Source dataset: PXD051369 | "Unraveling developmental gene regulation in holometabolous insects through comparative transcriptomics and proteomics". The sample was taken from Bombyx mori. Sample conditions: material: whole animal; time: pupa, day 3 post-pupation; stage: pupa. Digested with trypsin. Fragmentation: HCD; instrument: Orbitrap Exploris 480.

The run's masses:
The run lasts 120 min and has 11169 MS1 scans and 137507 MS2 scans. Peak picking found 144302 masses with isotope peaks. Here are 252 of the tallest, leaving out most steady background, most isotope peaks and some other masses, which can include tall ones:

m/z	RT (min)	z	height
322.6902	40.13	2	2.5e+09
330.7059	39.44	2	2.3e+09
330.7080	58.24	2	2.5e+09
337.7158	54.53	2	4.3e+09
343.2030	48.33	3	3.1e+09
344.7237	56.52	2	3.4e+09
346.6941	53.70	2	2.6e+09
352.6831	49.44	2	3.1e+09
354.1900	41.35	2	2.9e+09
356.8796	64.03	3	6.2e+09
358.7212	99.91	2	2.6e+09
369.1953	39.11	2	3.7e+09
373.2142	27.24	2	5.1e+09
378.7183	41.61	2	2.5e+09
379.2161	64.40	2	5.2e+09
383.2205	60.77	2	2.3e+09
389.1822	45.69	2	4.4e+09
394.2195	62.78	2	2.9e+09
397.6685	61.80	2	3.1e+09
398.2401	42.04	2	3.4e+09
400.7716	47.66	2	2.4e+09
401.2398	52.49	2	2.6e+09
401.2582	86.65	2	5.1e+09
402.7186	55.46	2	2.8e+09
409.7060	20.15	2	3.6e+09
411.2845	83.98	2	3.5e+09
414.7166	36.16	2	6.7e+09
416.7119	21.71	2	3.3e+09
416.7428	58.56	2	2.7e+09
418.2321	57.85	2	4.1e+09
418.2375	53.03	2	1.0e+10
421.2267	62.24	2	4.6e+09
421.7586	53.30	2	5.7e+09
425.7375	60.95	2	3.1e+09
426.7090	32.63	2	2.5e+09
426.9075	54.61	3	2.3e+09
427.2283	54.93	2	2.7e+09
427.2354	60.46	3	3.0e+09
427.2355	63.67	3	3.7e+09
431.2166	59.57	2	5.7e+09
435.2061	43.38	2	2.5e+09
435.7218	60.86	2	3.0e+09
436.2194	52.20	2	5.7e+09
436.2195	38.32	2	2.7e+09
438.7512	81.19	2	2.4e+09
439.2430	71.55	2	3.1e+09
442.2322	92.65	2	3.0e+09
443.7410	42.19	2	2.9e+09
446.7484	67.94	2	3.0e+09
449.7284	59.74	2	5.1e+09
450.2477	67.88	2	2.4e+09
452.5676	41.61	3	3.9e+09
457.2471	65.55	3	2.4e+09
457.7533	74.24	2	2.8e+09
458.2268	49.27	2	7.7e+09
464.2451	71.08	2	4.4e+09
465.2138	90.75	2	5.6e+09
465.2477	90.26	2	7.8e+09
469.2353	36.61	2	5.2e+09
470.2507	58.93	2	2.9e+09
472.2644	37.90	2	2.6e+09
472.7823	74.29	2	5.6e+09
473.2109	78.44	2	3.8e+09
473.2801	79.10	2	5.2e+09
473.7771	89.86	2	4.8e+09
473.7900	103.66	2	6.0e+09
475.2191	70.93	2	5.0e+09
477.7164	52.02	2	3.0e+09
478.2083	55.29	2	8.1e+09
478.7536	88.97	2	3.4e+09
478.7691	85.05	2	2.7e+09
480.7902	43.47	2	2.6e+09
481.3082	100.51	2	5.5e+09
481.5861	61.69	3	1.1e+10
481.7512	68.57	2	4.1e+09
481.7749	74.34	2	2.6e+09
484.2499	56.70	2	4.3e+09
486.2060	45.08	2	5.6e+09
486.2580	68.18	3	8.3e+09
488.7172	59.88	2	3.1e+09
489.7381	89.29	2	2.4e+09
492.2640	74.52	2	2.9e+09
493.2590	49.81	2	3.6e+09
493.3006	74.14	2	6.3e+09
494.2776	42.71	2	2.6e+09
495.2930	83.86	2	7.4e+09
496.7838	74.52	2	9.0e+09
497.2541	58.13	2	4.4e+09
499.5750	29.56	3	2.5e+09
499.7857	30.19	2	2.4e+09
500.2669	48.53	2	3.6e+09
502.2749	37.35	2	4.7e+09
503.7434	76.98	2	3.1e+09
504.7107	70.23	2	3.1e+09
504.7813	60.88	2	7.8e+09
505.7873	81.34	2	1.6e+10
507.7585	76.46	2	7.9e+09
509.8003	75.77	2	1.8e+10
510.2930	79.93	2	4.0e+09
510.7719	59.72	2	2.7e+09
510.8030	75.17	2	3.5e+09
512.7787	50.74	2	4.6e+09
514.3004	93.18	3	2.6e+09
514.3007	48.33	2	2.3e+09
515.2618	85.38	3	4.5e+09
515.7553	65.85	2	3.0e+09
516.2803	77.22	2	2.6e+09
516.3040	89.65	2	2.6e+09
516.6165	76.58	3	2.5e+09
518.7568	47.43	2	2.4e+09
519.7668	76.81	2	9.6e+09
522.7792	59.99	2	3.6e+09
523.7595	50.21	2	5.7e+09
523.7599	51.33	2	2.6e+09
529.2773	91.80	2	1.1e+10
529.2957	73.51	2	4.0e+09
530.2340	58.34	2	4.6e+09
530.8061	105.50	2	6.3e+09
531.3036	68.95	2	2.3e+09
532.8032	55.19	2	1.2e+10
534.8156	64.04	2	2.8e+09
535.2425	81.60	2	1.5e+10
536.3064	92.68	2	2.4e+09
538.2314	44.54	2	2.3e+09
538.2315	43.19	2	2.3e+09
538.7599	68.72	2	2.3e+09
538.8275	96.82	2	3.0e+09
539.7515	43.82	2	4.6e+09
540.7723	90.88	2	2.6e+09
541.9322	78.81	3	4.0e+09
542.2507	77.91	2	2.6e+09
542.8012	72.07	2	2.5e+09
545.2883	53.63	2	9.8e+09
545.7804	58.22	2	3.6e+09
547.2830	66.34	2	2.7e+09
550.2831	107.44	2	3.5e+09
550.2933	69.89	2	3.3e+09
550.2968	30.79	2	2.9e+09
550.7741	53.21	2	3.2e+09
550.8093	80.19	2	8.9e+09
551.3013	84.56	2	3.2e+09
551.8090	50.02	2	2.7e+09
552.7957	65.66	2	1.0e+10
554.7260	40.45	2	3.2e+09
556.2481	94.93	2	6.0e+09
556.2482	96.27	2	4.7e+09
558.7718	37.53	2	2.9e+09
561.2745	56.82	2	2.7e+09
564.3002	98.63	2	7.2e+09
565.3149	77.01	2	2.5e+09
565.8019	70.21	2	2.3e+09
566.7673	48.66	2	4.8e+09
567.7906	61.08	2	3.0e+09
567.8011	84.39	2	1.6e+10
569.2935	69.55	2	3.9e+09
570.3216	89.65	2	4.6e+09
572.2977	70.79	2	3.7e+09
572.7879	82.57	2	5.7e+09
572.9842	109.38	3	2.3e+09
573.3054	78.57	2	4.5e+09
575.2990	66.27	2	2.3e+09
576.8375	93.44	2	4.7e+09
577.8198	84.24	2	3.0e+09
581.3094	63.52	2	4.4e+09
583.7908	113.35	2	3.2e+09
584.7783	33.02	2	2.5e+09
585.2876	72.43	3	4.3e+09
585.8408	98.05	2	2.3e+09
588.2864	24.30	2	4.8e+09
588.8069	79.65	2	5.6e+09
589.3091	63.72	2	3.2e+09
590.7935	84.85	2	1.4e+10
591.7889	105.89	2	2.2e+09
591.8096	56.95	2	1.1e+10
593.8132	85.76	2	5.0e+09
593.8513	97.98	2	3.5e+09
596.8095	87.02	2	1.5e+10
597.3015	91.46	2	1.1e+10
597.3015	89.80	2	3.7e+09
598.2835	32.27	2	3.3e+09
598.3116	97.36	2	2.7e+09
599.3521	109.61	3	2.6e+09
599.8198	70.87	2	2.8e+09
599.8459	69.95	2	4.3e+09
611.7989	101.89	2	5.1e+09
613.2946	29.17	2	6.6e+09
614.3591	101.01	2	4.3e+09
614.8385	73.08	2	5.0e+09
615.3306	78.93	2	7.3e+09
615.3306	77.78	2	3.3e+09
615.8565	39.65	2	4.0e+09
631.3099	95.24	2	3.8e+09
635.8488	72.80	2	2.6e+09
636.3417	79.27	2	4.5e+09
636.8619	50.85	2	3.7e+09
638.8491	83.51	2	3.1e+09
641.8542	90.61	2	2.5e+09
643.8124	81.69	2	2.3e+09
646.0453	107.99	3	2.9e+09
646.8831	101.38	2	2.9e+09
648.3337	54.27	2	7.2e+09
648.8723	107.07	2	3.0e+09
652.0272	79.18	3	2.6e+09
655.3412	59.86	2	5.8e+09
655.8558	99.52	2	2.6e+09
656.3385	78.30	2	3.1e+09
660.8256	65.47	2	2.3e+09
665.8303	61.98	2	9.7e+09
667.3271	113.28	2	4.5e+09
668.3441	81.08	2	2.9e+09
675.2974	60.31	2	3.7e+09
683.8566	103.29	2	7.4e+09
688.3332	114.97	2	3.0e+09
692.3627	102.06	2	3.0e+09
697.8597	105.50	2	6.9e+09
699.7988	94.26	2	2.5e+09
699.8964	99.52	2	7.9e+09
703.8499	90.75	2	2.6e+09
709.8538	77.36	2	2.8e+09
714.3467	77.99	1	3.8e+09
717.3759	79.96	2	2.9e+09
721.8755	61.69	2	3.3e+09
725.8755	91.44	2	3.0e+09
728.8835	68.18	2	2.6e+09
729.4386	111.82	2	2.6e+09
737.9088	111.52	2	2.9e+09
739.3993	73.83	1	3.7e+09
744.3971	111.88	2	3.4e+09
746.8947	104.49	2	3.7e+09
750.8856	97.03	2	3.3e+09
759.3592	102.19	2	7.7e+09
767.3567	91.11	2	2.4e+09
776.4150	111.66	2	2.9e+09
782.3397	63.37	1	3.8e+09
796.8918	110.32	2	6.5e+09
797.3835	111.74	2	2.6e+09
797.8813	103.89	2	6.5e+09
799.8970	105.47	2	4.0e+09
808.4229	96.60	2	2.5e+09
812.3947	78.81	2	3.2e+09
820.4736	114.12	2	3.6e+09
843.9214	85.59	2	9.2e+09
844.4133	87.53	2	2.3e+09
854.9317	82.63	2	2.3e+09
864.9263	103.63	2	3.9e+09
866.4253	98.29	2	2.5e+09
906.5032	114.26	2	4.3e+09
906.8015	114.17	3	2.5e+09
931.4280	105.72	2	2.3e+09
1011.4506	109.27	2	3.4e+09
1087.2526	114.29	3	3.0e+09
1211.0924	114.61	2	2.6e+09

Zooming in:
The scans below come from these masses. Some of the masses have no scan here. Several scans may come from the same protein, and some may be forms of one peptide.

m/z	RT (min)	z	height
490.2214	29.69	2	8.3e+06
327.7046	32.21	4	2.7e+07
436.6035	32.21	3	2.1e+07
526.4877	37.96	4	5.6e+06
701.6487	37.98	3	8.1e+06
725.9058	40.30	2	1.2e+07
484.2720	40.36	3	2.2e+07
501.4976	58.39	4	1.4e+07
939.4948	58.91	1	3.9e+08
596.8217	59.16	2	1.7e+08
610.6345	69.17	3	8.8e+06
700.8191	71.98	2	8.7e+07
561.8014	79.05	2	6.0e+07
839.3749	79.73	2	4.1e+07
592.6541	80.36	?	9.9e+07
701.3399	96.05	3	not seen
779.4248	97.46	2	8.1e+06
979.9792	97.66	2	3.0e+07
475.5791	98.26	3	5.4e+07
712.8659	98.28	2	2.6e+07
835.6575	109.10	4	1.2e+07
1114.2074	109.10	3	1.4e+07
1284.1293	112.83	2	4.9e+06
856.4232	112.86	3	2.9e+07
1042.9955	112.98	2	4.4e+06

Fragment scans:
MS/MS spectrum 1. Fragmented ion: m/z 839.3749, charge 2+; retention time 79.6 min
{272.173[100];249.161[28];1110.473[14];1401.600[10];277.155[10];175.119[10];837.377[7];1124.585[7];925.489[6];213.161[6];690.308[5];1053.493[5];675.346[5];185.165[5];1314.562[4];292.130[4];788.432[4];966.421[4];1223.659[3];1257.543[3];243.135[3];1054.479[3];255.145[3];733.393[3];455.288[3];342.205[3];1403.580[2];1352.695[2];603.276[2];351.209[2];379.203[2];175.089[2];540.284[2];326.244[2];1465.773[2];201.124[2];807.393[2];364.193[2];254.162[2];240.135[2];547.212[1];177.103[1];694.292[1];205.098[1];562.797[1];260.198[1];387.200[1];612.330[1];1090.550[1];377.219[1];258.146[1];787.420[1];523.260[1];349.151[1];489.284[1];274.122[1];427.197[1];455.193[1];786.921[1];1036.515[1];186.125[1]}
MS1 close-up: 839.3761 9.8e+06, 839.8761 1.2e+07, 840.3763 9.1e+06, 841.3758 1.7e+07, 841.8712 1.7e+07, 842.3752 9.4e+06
Call: YLSGFGSEFSSEDPR - confident, 99%
Source protein: Homogentisate 1,2-dioxygenase (101747176, A0A8R2AMS2)
Explained peaks:
- 175.12: y1
- 272.17: y2
- 387.20: y3
- 603.28: y5
- 690.31: y6
- 837.38: y7
- 966.42: y8
- 1110.47: y10
- 1257.54: y11
- 1314.56: y12
- 1401.60: y13
- 277.16: b2
- 254.16: y2-H2O
- 255.15: y2-NH3
- 249.16: a2
- 177.10: int(GF-CO)
- 201.12: int(LS)
- 205.10: int(GF)
- 240.14: int(LSG-H2O)
- 258.15: int(LSG)
- 292.13: int(SGF)
- 349.15: int(SGFG)

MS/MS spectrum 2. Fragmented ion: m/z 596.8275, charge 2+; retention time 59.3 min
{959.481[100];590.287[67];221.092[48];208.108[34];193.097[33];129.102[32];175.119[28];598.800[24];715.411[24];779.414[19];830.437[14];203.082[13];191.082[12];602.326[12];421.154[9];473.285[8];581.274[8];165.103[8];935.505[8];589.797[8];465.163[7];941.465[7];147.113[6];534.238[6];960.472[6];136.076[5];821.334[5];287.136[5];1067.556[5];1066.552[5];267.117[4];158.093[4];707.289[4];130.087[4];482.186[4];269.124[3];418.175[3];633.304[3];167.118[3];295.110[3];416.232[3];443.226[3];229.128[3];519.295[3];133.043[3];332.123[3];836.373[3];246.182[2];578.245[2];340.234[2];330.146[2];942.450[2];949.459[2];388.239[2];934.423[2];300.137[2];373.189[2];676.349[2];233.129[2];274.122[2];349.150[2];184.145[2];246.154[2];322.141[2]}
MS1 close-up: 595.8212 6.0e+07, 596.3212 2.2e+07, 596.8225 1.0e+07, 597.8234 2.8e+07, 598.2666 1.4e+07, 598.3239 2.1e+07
Call: unidentified

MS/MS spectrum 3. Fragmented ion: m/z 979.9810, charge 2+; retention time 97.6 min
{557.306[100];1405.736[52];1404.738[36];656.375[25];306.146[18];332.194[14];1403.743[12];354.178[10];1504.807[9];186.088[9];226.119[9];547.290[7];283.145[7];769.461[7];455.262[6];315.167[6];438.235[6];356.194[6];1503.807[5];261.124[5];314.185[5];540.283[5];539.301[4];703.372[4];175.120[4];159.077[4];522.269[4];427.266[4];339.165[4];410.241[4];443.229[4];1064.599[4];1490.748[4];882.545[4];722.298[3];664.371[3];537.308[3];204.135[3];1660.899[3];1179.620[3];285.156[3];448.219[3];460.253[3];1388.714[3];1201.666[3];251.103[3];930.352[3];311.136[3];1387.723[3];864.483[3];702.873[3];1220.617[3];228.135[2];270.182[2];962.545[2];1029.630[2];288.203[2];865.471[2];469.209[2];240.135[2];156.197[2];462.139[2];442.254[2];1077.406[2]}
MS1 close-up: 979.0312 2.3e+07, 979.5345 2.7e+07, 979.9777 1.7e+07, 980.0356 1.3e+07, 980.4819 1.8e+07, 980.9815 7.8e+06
Call: SAFYSSDGDFLIVPQQGK - confident, 99%
Source protein: Homogentisate 1,2-dioxygenase (101747176, A0A8R2AMS2)
Explained peaks:
- 204.14: y2
- 332.19: y3
- 460.25: y4
- 557.31: y5
- 656.38: y6
- 769.46: y7
- 882.55: y8
- 1201.67: y11
- 1490.75: y14
- 159.08: b2
- 306.15: b3
- 469.21: b4
- 930.35: b9
- 314.19: y3-H2O
- 315.17: y3-NH3
- 443.23: y4-NH3
- 540.28: y5-NH3
- 186.09: int(QG)
- 226.12: int(PQ)
- 251.10: int(YS)
- 354.18: int(PQQ)

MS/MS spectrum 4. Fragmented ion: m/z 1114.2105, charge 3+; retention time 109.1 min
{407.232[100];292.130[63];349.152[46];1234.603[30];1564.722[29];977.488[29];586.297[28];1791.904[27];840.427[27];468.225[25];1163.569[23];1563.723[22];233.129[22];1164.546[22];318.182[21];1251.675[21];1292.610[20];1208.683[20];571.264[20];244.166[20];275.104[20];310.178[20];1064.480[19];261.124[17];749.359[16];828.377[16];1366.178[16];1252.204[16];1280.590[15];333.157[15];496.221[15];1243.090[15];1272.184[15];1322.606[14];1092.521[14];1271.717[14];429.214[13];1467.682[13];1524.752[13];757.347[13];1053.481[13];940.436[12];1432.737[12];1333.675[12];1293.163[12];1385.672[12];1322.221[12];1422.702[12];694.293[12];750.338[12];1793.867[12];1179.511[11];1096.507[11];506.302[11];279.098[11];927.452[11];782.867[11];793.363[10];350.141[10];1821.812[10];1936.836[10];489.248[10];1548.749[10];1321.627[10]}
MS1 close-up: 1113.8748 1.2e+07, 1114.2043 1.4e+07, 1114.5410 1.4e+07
Call: YQGFLFVAEQNHNPFDVVAWHGNYVPYK at M+1 - confident, 99%
Source protein: Homogentisate 1,2-dioxygenase (101747176, A0A8R2AMS2)
Explained peaks:
- 310.18: y2
- 407.23: y3
- 506.30: y4
- 840.43: y7
- 977.49: y8
- 489.25: y8(2+)
- 1163.57: y9
- 1234.60: y10
- 1333.68: y11
- 1432.74: y12
- 1791.90: y15
- 1243.09: y21(2+)
- 1292.61: y22(2+)
- 1366.18: y23(2+)
- 1422.70: y24(2+)
- 1524.75: y26(2+)
- 292.13: b2
- 349.15: b3
- 496.22: b4
- 1548.75: b13
- 275.10: b2-NH3
- 1280.59: b11-NH3
- 468.23: a4
- 233.13: int(PY-CO)
- 261.12: int(PY)
- 318.18: int(GFL)
- 333.16: int(QGF)

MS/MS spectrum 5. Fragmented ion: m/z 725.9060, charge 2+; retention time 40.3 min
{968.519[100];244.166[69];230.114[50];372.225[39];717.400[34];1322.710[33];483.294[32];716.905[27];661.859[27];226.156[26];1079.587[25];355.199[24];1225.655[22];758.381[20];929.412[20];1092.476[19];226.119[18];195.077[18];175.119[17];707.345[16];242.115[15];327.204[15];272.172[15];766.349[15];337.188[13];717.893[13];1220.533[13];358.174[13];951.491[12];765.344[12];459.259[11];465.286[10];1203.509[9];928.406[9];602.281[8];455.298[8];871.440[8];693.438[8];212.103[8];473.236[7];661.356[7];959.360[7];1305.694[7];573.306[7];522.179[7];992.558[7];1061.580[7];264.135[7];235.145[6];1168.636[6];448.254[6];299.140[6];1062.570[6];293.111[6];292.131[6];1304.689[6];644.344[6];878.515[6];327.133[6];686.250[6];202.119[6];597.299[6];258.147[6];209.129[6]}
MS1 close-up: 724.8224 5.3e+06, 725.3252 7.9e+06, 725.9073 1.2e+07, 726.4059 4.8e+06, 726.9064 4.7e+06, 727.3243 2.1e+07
Call: KPGSLPIGQNSPQK - confident, 99%
Source protein: Homogentisate 1,2-dioxygenase (101747176, A0A8R2AMS2)
Explained peaks:
- 372.23: y3
- 459.26: y4
- 573.31: y5
- 758.38: y7
- 968.52: y9
- 1168.64: y11
- 1225.66: y12
- 1322.71: y13
- 661.86: y13(2+)
- 226.16: b2
- 483.29: b5
- 693.44: b7
- 878.52: b9
- 992.56: b10
- 1079.59: b11
- 1304.69: b13
- 258.15: y2-NH3
- 355.20: y3-NH3
- 951.49: y9-NH3
- 1305.69: y13-NH3
- 209.13: b2-NH3
- 465.29: b5-H2O
- 1061.58: b11-H2O
- 1062.57: b11-NH3
- 644.34: b13-NH3(2+)
- 455.30: a5
- 716.91: precursor-H2O(2+)
- 717.40: precursor-NH3(2+)
- 226.12: int(PQ)
- 242.12: int(PGS)
- 597.30: int(PIGQNS)
Further peaks fit a co-eluting peptide: TQQYYYENDPK (2+, m/z 724.82): b2 230.11, y2 244.17, b3 358.17, y4 473.24, y5 602.28, y6 765.34, y7 928.41

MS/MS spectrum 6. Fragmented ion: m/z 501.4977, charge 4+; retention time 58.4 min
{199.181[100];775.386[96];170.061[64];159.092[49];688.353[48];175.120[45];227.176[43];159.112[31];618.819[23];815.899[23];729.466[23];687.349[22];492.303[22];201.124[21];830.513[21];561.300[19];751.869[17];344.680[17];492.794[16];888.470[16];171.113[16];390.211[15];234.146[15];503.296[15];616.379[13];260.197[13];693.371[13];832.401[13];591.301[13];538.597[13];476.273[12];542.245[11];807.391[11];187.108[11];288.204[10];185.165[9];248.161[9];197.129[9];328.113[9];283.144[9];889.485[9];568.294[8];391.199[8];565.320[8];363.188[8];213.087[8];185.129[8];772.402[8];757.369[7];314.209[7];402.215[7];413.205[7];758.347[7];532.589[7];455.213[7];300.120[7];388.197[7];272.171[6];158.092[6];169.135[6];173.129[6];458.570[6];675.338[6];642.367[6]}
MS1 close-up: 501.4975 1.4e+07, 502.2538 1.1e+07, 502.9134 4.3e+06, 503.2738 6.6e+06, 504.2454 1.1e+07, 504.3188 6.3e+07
Call: WSVQEHTFRPPYYHR - confident, 99%
Source protein: Homogentisate 1,2-dioxygenase (101747176, A0A8R2AMS2)
Explained peaks:
- 175.12: y1
- 568.29: y8(2+)
- 618.82: y9(2+)
- 687.35: y10(2+)
- 458.57: y10(3+)
- 751.87: y11(2+)
- 815.90: y12(2+)
- 391.20: b9(3+)
- 158.09: y1-NH3
- 807.39: y12-NH3(2+)
- 159.09: immonium W

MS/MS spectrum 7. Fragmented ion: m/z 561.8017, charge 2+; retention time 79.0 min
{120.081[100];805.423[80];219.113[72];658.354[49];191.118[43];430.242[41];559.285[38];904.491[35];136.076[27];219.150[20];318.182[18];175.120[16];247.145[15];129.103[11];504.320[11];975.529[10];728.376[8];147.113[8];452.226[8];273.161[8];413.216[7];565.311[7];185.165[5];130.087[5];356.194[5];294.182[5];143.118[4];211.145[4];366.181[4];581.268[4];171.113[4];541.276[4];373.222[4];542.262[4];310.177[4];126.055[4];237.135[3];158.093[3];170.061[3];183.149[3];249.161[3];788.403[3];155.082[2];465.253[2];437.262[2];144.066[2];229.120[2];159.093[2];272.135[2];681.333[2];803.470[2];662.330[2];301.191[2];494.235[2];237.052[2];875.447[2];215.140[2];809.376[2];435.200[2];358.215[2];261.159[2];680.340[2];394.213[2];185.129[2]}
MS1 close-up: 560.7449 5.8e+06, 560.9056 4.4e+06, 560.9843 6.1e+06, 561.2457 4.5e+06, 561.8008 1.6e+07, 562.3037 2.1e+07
Call: FAVFVEGPTR - confident, 99%
Source protein: Homogentisate 1,2-dioxygenase (101747176, A0A8R2AMS2)
Explained peaks:
- 175.12: y1
- 373.22: y3
- 430.24: y4
- 559.29: y5
- 658.35: y6
- 805.42: y7
- 904.49: y8
- 975.53: y9
- 219.11: b2
- 318.18: b3
- 465.25: b4
- 158.09: y1-NH3
- 356.19: y3-NH3
- 413.22: y4-NH3
- 541.28: y5-H2O
- 542.26: y5-NH3
- 788.40: y7-NH3
- 394.21: y7-H2O(2+)
- 191.12: a2
- 143.12: int(AV-CO)
- 155.08: int(GP)
- 171.11: int(AV)
- 219.15: int(VF-CO)
- 229.12: int(VE)
- 247.15: int(VF)
- 120.08: immonium F

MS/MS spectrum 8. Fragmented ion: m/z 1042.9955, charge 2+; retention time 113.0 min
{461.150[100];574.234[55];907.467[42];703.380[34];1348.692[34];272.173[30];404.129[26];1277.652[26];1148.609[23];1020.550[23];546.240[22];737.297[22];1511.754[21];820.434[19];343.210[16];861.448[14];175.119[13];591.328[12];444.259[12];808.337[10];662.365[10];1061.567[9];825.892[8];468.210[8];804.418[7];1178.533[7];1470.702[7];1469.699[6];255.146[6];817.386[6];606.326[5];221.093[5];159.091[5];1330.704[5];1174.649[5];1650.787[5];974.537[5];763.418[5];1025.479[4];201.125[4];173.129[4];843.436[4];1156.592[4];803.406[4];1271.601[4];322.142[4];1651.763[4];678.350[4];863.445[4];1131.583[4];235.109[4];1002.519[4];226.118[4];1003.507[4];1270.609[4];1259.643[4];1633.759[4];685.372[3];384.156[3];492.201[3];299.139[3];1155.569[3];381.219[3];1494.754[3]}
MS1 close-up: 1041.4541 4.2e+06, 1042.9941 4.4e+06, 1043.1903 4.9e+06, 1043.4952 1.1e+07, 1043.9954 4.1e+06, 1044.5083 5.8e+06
Call: C(pyrocam)PYGLYAEQLSGTAFTAPR - likely, 70%
Source protein: Homogentisate 1,2-dioxygenase (101747176, A0A8R2AMS2), if the peptide is right
Explained peaks:
- 175.12: y1
- 272.17: y2
- 343.21: y3
- 444.26: y4
- 591.33: y5
- 662.37: y6
- 763.42: y7
- 820.43: y8
- 907.47: y9
- 1020.55: y10
- 1148.61: y11
- 1277.65: y12
- 1348.69: y13
- 1511.75: y14
- 404.13: b3
- 461.15: b4
- 574.23: b5
- 737.30: b6
- 808.34: b7
- 1178.53: b10
- 255.15: y2-NH3
- 803.41: y8-NH3
- 1131.58: y11-NH3
- 1259.64: y12-H2O
- 546.24: a5
- 173.13: int(LS-CO)
- 201.13: int(LS)
- 221.09: int(YG)
- 235.11: int(YA)

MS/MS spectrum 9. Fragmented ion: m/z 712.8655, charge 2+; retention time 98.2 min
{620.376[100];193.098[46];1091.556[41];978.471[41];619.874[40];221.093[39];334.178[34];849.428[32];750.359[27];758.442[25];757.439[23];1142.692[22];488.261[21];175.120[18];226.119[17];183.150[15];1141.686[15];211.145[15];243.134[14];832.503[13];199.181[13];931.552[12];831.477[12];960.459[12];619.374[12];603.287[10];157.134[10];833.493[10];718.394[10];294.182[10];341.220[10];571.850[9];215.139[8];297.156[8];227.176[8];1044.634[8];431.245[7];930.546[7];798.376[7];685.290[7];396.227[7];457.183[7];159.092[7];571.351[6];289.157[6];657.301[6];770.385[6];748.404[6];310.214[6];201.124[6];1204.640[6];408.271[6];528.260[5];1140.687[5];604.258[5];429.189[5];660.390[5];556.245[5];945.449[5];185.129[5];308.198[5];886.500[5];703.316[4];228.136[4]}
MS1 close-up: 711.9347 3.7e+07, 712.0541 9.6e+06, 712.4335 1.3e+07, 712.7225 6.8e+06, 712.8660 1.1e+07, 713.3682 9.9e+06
Call: GYILEVFDGHFK - confident, 99%
Source protein: Homogentisate 1,2-dioxygenase (101747176, A0A8R2AMS2)
Explained peaks:
- 294.18: y2
- 431.25: y3
- 488.26: y4
- 603.29: y5
- 750.36: y6
- 849.43: y7
- 978.47: y8
- 1091.56: y9
- 1204.64: y10
- 221.09: b2
- 334.18: b3
- 960.46: y8-H2O
- 193.10: a2
- 457.18: int(FDGH)

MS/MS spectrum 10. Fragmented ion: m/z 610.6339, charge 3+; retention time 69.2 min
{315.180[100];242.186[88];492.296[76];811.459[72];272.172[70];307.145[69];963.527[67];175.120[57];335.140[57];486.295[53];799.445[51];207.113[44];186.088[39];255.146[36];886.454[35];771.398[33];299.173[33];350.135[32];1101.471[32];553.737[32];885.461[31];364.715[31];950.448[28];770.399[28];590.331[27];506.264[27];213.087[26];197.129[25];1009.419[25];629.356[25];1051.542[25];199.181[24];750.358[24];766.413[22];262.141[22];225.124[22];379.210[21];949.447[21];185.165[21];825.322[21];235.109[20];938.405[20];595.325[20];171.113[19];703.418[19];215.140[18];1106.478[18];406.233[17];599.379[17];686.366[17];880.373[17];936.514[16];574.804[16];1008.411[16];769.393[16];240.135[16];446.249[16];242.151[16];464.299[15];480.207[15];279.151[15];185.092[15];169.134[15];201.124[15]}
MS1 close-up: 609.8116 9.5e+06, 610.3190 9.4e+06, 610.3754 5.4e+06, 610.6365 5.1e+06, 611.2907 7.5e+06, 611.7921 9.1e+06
Call: HGIAIHVYLC(cam)NASMDK at M+1 - confident, 99%
Source protein: Homogentisate 1,2-dioxygenase (101747176, A0A8R2AMS2)
Explained peaks:
- 262.14: y2
- 480.21: y4
- 825.32: y7
- 938.41: y8
- 1101.47: y9
- 379.21: b4
- 492.30: b5
- 629.36: b6
- 315.18: b6(2+)
- 364.72: b7(2+)
- 446.25: b8(2+)
- 464.30: a5

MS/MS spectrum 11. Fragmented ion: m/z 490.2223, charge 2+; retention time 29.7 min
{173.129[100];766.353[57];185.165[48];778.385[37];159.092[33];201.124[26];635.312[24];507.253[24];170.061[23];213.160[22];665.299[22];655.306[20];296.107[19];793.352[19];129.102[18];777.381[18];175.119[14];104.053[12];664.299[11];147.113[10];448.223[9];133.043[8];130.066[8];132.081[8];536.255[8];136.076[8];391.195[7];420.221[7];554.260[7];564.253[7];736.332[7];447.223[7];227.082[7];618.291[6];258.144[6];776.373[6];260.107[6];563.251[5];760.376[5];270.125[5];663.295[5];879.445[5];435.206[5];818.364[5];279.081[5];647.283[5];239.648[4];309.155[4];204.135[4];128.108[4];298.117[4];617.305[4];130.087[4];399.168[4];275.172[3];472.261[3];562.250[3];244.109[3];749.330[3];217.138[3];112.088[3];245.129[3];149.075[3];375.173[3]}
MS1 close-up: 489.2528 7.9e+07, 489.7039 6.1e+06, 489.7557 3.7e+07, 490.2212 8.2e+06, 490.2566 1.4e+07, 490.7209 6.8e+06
Call: WGAETC(cam)QK - probable, 90%
Source protein: Homogentisate 1,2-dioxygenase (101747176, A0A8R2AMS2)
Explained peaks:
- 147.11: y1
- 275.17: y2
- 435.21: y3
- 536.26: y4
- 665.30: y5
- 736.33: y6
- 793.35: y7
- 244.11: b2
- 129.10: y1-H2O
- 130.09: y1-NH3
- 258.14: y2-NH3
- 647.28: y5-H2O
- 133.04: immonium C(cam)
- 159.09: immonium W

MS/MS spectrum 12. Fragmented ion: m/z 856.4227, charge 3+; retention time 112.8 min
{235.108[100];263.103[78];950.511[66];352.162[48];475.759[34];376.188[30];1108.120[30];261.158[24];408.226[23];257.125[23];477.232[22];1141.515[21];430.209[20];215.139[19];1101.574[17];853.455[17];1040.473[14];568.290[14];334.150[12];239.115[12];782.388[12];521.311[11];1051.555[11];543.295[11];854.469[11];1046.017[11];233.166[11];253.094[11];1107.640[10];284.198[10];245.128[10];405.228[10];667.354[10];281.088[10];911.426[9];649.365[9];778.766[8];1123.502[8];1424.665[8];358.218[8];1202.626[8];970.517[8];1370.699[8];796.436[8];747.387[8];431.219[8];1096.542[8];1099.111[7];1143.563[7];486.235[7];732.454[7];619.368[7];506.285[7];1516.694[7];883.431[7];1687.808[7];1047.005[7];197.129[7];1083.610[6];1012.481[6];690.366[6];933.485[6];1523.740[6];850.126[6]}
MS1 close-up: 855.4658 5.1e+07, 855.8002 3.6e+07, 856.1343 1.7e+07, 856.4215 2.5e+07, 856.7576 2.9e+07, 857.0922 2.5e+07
Call: DFLTPVAHYVDEETPGFQIFNK - confident, 99%
Source protein: Homogentisate 1,2-dioxygenase (101747176, A0A8R2AMS2)
Explained peaks:
- 261.16: y2
- 408.23: y3
- 521.31: y4
- 649.37: y5
- 796.44: y6
- 853.46: y7
- 950.51: y8
- 475.76: y8(2+)
- 1051.56: y9
- 1424.67: y12
- 1523.74: y13
- 1046.02: y18(2+)
- 1096.54: y19(2+)
- 263.10: b2
- 376.19: b3
- 477.23: b4
- 1143.56: b10
- 1516.69: b13
- 933.49: y8-NH3
- 235.11: a2
- 197.13: int(PV)
- 215.14: int(LT)
- 405.23: int(PVAH)
- 430.21: int(PGFQ)
- 543.30: int(PGFQI)
- 568.29: int(PVAHY)
- 667.35: int(PVAHYV)
- 690.37: int(PGFQIF)

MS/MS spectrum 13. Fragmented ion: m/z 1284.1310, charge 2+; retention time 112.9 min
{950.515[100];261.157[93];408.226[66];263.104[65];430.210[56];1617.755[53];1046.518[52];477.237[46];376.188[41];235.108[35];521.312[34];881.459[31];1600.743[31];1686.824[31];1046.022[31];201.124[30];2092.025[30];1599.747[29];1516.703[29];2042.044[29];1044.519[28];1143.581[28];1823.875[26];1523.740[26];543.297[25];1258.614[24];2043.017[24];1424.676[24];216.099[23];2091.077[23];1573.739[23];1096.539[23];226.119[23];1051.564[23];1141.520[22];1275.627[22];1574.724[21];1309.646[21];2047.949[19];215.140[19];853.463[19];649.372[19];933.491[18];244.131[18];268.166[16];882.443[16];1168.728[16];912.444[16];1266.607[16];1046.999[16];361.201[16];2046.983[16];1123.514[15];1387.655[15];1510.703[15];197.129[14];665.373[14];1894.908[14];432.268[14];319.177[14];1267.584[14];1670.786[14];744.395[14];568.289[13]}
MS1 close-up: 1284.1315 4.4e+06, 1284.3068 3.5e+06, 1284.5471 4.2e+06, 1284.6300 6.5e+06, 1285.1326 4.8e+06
The same neutral mass as scan 12, in a different charge state and at about the same time. Recurring here: scan 12's y5, y7, y8, y9, y12, y13, y18(2+) and y19(2+).
Call: DFLTPVAHYVDEETPGFQIFNK - confident, 99%
Source protein: Homogentisate 1,2-dioxygenase (101747176, A0A8R2AMS2)
Explained peaks:
- 261.16: y2
- 408.23: y3
- 521.31: y4
- 649.37: y5
- 853.46: y7
- 950.52: y8
- 1051.56: y9
- 1309.65: y11
- 1424.68: y12
- 1523.74: y13
- 1686.82: y14
- 1823.88: y15
- 912.44: y15(2+)
- 1894.91: y16
- 1046.02: y18(2+)
- 1096.54: y19(2+)
- 263.10: b2
- 376.19: b3
- 477.24: b4
- 744.40: b7
- 881.46: b8
- 1044.52: b9
- 1143.58: b10
- 1258.61: b11
- 1387.66: b12
- 1516.70: b13
- 1617.76: b14
- 2046.98: b18
- 244.13: y2-NH3
- 933.49: y8-NH3
- 1599.75: b14-H2O
- 235.11: a2
- 1275.63: precursor-NH3(2+)
- 197.13: int(PV)
- 215.14: int(LT)
- 268.17: int(PVA)
- 430.21: int(PGFQ)
- 543.30: int(PGFQI)
- 568.29: int(PVAHY)
- 1046.52: y18(2+) M+1
- 1600.74: b14-H2O M+1

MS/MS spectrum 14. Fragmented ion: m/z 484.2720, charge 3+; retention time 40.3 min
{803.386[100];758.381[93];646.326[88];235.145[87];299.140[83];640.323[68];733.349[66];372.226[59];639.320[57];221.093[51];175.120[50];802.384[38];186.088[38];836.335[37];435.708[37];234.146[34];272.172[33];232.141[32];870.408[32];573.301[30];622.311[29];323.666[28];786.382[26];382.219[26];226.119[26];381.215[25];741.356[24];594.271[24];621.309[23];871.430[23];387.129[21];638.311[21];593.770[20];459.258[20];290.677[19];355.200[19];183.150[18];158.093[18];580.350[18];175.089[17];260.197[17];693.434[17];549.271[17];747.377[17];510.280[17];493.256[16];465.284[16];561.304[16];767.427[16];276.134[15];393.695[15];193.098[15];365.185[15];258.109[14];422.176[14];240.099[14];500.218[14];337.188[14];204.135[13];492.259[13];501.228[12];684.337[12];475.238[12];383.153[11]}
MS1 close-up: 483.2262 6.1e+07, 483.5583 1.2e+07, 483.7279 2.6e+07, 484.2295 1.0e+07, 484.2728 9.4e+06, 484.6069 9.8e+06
The same neutral mass as scan 5, at another charge and at about the same time. The peaks in common include scan 5's b7, y3, y4, y5 and y7.
Call: KPGSLPIGQNSPQK - probable, 90%
Source protein: Homogentisate 1,2-dioxygenase (101747176, A0A8R2AMS2)
Explained peaks:
- 372.23: y3
- 459.26: y4
- 573.30: y5
- 758.38: y7
- 580.35: b6
- 290.68: b6(2+)
- 693.43: b7
- 355.20: y3-NH3
- 684.34: y6-NH3
- 741.36: y7-NH3
- 465.28: b5-H2O

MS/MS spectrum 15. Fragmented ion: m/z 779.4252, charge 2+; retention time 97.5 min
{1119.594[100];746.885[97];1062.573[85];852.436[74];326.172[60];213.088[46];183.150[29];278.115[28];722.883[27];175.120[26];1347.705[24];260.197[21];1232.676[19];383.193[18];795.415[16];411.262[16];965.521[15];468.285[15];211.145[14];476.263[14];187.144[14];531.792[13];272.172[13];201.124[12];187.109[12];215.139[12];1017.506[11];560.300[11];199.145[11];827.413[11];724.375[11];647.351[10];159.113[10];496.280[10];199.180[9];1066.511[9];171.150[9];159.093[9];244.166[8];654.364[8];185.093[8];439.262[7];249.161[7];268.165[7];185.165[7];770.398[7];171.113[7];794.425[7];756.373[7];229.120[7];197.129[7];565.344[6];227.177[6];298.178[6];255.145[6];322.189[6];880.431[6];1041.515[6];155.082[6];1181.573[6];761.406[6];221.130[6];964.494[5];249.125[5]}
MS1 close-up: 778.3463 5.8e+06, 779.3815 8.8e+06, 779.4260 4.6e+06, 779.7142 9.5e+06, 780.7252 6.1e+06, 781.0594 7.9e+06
Call: LPDLGPIGANGLAN(-nh3)PR - unlikely, 35% or LPDLGPIGAN(-nh3)GLANPR - unlikely, 35%
The doubt is over which residue is modified.
Source protein: Homogentisate 1,2-dioxygenase (101747176, A0A8R2AMS2), if the peptide is right
Explained peaks for the first candidate:
- 175.12: y1
- 272.17: y2
- 724.38: y7
- 795.42: y8
- 852.44: y9
- 965.52: y10
- 1062.57: y11
- 531.79: y11(2+)
- 1119.59: y12
- 560.30: y12(2+)
- 1232.68: y13
- 1347.71: y14
- 722.88: y15(2+)
- 211.15: b2
- 326.17: b3
- 496.28: b5
- 255.15: y2-NH3
- 183.15: a2
- 298.18: a3
- 468.29: a5
- 155.08: int(GP)
- 171.11: int(LG)
- 185.09: int(PD-CO)
- 201.12: int(DL-CO)
- 213.09: int(PD)
- 229.12: int(DL)
- 268.17: int(LGP)
- 383.19: int(PDLG)

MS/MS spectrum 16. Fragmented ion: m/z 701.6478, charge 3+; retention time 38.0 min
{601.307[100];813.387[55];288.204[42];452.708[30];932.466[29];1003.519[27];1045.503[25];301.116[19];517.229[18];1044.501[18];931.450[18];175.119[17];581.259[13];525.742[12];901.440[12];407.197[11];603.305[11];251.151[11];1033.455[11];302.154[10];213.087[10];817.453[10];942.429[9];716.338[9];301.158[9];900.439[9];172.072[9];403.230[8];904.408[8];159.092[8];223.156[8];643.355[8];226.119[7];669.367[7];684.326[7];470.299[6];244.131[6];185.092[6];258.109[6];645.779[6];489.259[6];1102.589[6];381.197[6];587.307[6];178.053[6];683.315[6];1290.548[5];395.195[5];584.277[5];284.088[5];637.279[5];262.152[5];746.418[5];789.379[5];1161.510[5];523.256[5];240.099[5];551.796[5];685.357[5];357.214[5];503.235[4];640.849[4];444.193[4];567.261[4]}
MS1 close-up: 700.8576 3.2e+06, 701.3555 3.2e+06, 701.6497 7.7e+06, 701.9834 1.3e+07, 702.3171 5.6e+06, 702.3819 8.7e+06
Call: HLTHNWDEQEPDPNQSR - confident, 99%
Source protein: Homogentisate 1,2-dioxygenase (101747176, A0A8R2AMS2)
Explained peaks:
- 175.12: y1
- 262.15: y2
- 601.31: y5
- 301.16: y5(2+)
- 716.34: y6
- 813.39: y7
- 407.20: y7(2+)
- 942.43: y8
- 251.15: b2
- 489.26: b4
- 603.31: b5
- 302.15: b5(2+)
- 789.38: b6
- 395.20: b6(2+)
- 904.41: b7
- 452.71: b7(2+)
- 1033.46: b8
- 517.23: b8(2+)
- 1161.51: b9
- 581.26: b9(2+)
- 1290.55: b10
- 645.78: b10(2+)
- 584.28: y5-NH3
- 444.19: b7-NH3(2+)
- 223.16: a2
- 185.09: int(PD-CO)
- 213.09: int(PD)
- 240.10: int(EQ-H2O)
- 258.11: int(EQ)
- 159.09: immonium W

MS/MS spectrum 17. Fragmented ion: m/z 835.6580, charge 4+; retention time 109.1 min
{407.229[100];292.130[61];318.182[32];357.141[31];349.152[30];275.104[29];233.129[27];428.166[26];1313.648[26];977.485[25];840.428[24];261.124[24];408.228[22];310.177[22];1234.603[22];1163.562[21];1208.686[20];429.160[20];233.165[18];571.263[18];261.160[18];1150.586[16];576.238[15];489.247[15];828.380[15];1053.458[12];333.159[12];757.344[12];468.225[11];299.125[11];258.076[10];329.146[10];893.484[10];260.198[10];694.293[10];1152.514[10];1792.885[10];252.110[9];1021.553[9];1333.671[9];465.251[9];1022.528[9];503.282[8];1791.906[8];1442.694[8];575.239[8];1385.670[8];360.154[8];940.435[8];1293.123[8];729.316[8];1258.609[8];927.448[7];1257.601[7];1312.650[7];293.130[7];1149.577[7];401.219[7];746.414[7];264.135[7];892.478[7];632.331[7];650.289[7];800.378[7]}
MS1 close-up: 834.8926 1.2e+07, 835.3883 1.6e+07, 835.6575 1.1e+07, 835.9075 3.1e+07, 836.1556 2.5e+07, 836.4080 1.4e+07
Call: YQGFLFVAEQNHNPFDVVAWHGNYVPYK - probable, 90%
Source protein: Homogentisate 1,2-dioxygenase (101747176, A0A8R2AMS2)
Explained peaks:
- 310.18: y2
- 407.23: y3
- 840.43: y7
- 977.49: y8
- 489.25: y8(2+)
- 1163.56: y9
- 1234.60: y10
- 1333.67: y11
- 1791.91: y15
- 292.13: b2
- 349.15: b3
- 275.10: b2-NH3
- 264.14: a2
- 318.18: int(GFL)
- 329.15: int(AEQ)
- 333.16: int(QGF)
- 360.15: int(PFD)
- 408.23: int(FLF)
- 465.25: int(GFLF)

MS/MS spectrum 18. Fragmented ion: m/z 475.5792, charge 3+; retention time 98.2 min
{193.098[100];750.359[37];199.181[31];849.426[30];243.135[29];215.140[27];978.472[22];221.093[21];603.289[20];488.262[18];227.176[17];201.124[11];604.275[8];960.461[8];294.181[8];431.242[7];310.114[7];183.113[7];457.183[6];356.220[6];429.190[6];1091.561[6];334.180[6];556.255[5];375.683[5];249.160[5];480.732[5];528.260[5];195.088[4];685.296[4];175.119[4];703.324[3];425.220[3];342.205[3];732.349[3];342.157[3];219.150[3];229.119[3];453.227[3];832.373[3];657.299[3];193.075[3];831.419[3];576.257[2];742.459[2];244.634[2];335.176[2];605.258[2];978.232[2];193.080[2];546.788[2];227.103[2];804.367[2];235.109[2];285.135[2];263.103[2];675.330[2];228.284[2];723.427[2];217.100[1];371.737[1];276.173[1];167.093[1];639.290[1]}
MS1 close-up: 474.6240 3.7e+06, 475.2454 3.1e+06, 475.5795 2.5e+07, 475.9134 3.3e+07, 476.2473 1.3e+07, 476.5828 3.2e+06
Same neutral mass as scan 9, in a different charge state and at about the same time. Shared peaks include scan 9's y2, y3, y4, y5, y6, y7, y8 and y9.
Call: GYILEVFDGHFK - confident, 99%
Source protein: Homogentisate 1,2-dioxygenase (101747176, A0A8R2AMS2)
Explained peaks:
- 294.18: y2
- 431.24: y3
- 488.26: y4
- 244.63: y4(2+)
- 603.29: y5
- 750.36: y6
- 375.68: y6(2+)
- 849.43: y7
- 425.22: y7(2+)
- 978.47: y8
- 1091.56: y9
- 221.09: b2
- 334.18: b3
- 276.17: y2-H2O
- 732.35: y6-H2O
- 831.42: y7-H2O
- 960.46: y8-H2O
- 480.73: y8-H2O(2+)
- 193.10: a2
- 167.09: int(GH-CO)
- 195.09: int(GH)
- 199.18: int(IL-CO)
- 201.12: int(EV-CO)
- 215.14: int(LE-CO)
- 227.18: int(IL)
- 229.12: int(EV)
- 235.11: int(FD-CO)
- 243.14: int(LE)
- 263.10: int(FD)
- 285.14: int(HF)
- 310.11: int(DGH)
- 342.16: int(GHF)
- 342.21: int(LEV)
- 356.22: int(ILE)
- 457.18: int(FDGH)

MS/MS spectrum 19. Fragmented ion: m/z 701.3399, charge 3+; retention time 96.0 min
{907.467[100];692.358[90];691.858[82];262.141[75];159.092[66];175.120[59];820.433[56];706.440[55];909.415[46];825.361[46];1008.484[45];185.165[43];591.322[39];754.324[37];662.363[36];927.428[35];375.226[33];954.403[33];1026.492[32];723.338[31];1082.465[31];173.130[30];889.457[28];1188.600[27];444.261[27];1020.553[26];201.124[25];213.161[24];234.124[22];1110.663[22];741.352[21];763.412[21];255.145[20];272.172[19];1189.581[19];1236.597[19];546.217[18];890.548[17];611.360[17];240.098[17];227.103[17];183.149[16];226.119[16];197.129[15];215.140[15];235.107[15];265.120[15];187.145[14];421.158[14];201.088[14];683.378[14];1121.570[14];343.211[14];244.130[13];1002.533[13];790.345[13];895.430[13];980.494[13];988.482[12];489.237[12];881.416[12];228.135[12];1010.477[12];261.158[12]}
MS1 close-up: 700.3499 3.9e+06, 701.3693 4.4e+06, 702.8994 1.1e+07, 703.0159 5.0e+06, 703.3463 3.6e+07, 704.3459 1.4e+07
Call: C(cam)PYGLYAEQLSGTAFTAPR - confident, 99%
Source protein: Homogentisate 1,2-dioxygenase (101747176, A0A8R2AMS2)
Explained peaks:
- 175.12: y1
- 272.17: y2
- 343.21: y3
- 444.26: y4
- 591.32: y5
- 662.36: y6
- 763.41: y7
- 820.43: y8
- 907.47: y9
- 1020.55: y10
- 421.16: b3
- 754.32: b6
- 825.36: b7
- 954.40: b8
- 1082.47: b9
- 255.15: y2-NH3
- 889.46: y9-H2O
- 1002.53: y10-H2O

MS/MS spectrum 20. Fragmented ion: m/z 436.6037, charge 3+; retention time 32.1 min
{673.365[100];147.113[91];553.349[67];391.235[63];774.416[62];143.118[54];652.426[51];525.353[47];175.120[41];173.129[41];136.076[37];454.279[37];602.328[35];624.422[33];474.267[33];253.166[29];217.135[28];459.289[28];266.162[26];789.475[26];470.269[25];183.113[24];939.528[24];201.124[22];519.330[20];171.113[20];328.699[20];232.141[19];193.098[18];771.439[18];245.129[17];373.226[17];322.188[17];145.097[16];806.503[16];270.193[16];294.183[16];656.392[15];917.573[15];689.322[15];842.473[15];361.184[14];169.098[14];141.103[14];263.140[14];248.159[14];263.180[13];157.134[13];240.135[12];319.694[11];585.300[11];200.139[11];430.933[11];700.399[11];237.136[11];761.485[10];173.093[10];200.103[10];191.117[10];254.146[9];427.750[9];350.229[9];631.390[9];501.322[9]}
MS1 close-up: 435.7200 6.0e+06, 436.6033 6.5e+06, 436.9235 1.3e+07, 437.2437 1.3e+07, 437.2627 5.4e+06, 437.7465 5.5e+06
Call: IRPSVVHKPFK - confident, 99%
Source protein: Homogentisate 1,2-dioxygenase (101747176, A0A8R2AMS2)
Explained peaks:
- 147.11: y1
- 294.18: y2
- 391.24: y3
- 519.33: y4
- 656.39: y5
- 328.70: y5(2+)
- 270.19: b2
- 454.28: b4
- 553.35: b5
- 789.48: b7
- 917.57: b8
- 459.29: b8(2+)
- 373.23: y3-H2O
- 501.32: y4-H2O
- 253.17: b2-NH3
- 175.12: b3-H2O(2+)
- 525.35: a5
- 761.49: a7
- 430.93: precursor-NH3(3+)
Further peaks fit a co-eluting peptide: VTAQLEGR (2+, m/z 437.24): b2 201.12, y2 232.14, y3 361.18, y4 474.27, y5 602.33, y6 673.37, y7 774.42

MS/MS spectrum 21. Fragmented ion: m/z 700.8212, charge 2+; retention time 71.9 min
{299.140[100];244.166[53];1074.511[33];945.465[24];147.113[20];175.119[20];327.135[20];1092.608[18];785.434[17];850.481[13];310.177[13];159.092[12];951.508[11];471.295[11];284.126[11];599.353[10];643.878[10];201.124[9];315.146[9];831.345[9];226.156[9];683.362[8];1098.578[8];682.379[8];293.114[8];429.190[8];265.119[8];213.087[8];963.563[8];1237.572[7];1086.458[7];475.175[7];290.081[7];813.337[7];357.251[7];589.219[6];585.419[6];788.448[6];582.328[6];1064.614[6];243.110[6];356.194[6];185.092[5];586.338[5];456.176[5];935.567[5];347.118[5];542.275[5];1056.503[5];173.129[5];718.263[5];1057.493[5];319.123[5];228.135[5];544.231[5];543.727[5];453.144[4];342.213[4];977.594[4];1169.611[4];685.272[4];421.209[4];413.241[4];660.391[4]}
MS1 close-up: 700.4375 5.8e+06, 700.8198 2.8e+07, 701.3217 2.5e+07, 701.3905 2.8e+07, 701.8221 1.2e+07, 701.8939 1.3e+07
Call: YYEC(cam)WQNLPK - confident, 99%
Source protein: Homogentisate 1,2-dioxygenase (101747176, A0A8R2AMS2)
Explained peaks:
- 147.11: y1
- 244.17: y2
- 357.25: y3
- 471.30: y4
- 599.35: y5
- 785.43: y6
- 945.47: y7
- 1074.51: y8
- 1237.57: y9
- 327.14: b2
- 456.18: b3
- 226.16: y2-H2O
- 582.33: y5-NH3
- 1056.50: y8-H2O
- 299.14: a2
- 228.14: int(NL)
- 243.11: int(QN)
- 265.12: int(YE-CO)
- 290.08: int(EC(cam))
- 293.11: int(YE)
- 315.15: int(WQ)
- 319.12: int(C(cam)W-CO)
- 347.12: int(C(cam)W)
- 356.19: int(QNL)
- 429.19: int(WQN)
- 453.14: int(YEC(cam))
- 475.18: int(C(cam)WQ)
- 542.28: int(WQNL)
- 589.22: int(C(cam)WQN)
- 159.09: immonium W

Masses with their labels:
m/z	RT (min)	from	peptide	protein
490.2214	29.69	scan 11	WGAETC(cam)QK	Homogentisate 1,2-dioxygenase (A0A8R2AMS2)
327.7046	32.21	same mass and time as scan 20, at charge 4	IRPSVVHKPFK	Homogentisate 1,2-dioxygenase (A0A8R2AMS2)
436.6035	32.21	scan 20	IRPSVVHKPFK	Homogentisate 1,2-dioxygenase (A0A8R2AMS2)
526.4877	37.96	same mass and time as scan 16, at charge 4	HLTHNWDEQEPDPNQSR	Homogentisate 1,2-dioxygenase (A0A8R2AMS2)
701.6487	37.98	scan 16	HLTHNWDEQEPDPNQSR	Homogentisate 1,2-dioxygenase (A0A8R2AMS2)
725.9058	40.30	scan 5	KPGSLPIGQNSPQK	Homogentisate 1,2-dioxygenase (A0A8R2AMS2)
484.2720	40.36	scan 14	KPGSLPIGQNSPQK	Homogentisate 1,2-dioxygenase (A0A8R2AMS2)
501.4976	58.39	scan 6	WSVQEHTFRPPYYHR	Homogentisate 1,2-dioxygenase (A0A8R2AMS2)
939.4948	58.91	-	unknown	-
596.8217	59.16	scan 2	unknown	-
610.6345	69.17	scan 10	HGIAIHVYLC(cam)NASMDK at M+1	Homogentisate 1,2-dioxygenase (A0A8R2AMS2)
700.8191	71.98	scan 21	YYEC(cam)WQNLPK	Homogentisate 1,2-dioxygenase (A0A8R2AMS2)
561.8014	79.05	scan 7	FAVFVEGPTR	Homogentisate 1,2-dioxygenase (A0A8R2AMS2)
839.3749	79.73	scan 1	YLSGFGSEFSSEDPR	Homogentisate 1,2-dioxygenase (A0A8R2AMS2)
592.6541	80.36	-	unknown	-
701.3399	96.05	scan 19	C(cam)PYGLYAEQLSGTAFTAPR	Homogentisate 1,2-dioxygenase (A0A8R2AMS2)
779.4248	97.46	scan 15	LPDLGPIGANGLAN(-nh3)PR (only a guess)	Homogentisate 1,2-dioxygenase (A0A8R2AMS2), if the peptide is right
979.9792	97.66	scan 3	SAFYSSDGDFLIVPQQGK	Homogentisate 1,2-dioxygenase (A0A8R2AMS2)
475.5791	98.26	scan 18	GYILEVFDGHFK	Homogentisate 1,2-dioxygenase (A0A8R2AMS2)
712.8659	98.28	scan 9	GYILEVFDGHFK	Homogentisate 1,2-dioxygenase (A0A8R2AMS2)
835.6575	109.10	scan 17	YQGFLFVAEQNHNPFDVVAWHGNYVPYK	Homogentisate 1,2-dioxygenase (A0A8R2AMS2)
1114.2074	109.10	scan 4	YQGFLFVAEQNHNPFDVVAWHGNYVPYK at M+1	Homogentisate 1,2-dioxygenase (A0A8R2AMS2)
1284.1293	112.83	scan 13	DFLTPVAHYVDEETPGFQIFNK	Homogentisate 1,2-dioxygenase (A0A8R2AMS2)
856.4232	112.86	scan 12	DFLTPVAHYVDEETPGFQIFNK	Homogentisate 1,2-dioxygenase (A0A8R2AMS2)
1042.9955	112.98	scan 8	C(pyrocam)PYGLYAEQLSGTAFTAPR (uncertain)	Homogentisate 1,2-dioxygenase (A0A8R2AMS2), if the peptide is right

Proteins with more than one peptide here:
- Scans 1, 3, 4, 5, 6, 7, 9, 10, 11, 12, 13, 14, 16, 17, 18, 19, 20 and 21: 14 peptides of Homogentisate 1,2-dioxygenase (101747176, A0A8R2AMS2). These scans cover residues 6-53, 64-74, 81-97, 128-161, 187-208, 225-274, 320-334, 409-416 and 421-430 of its 438 residues. Scans 8 and 15 may belong here too.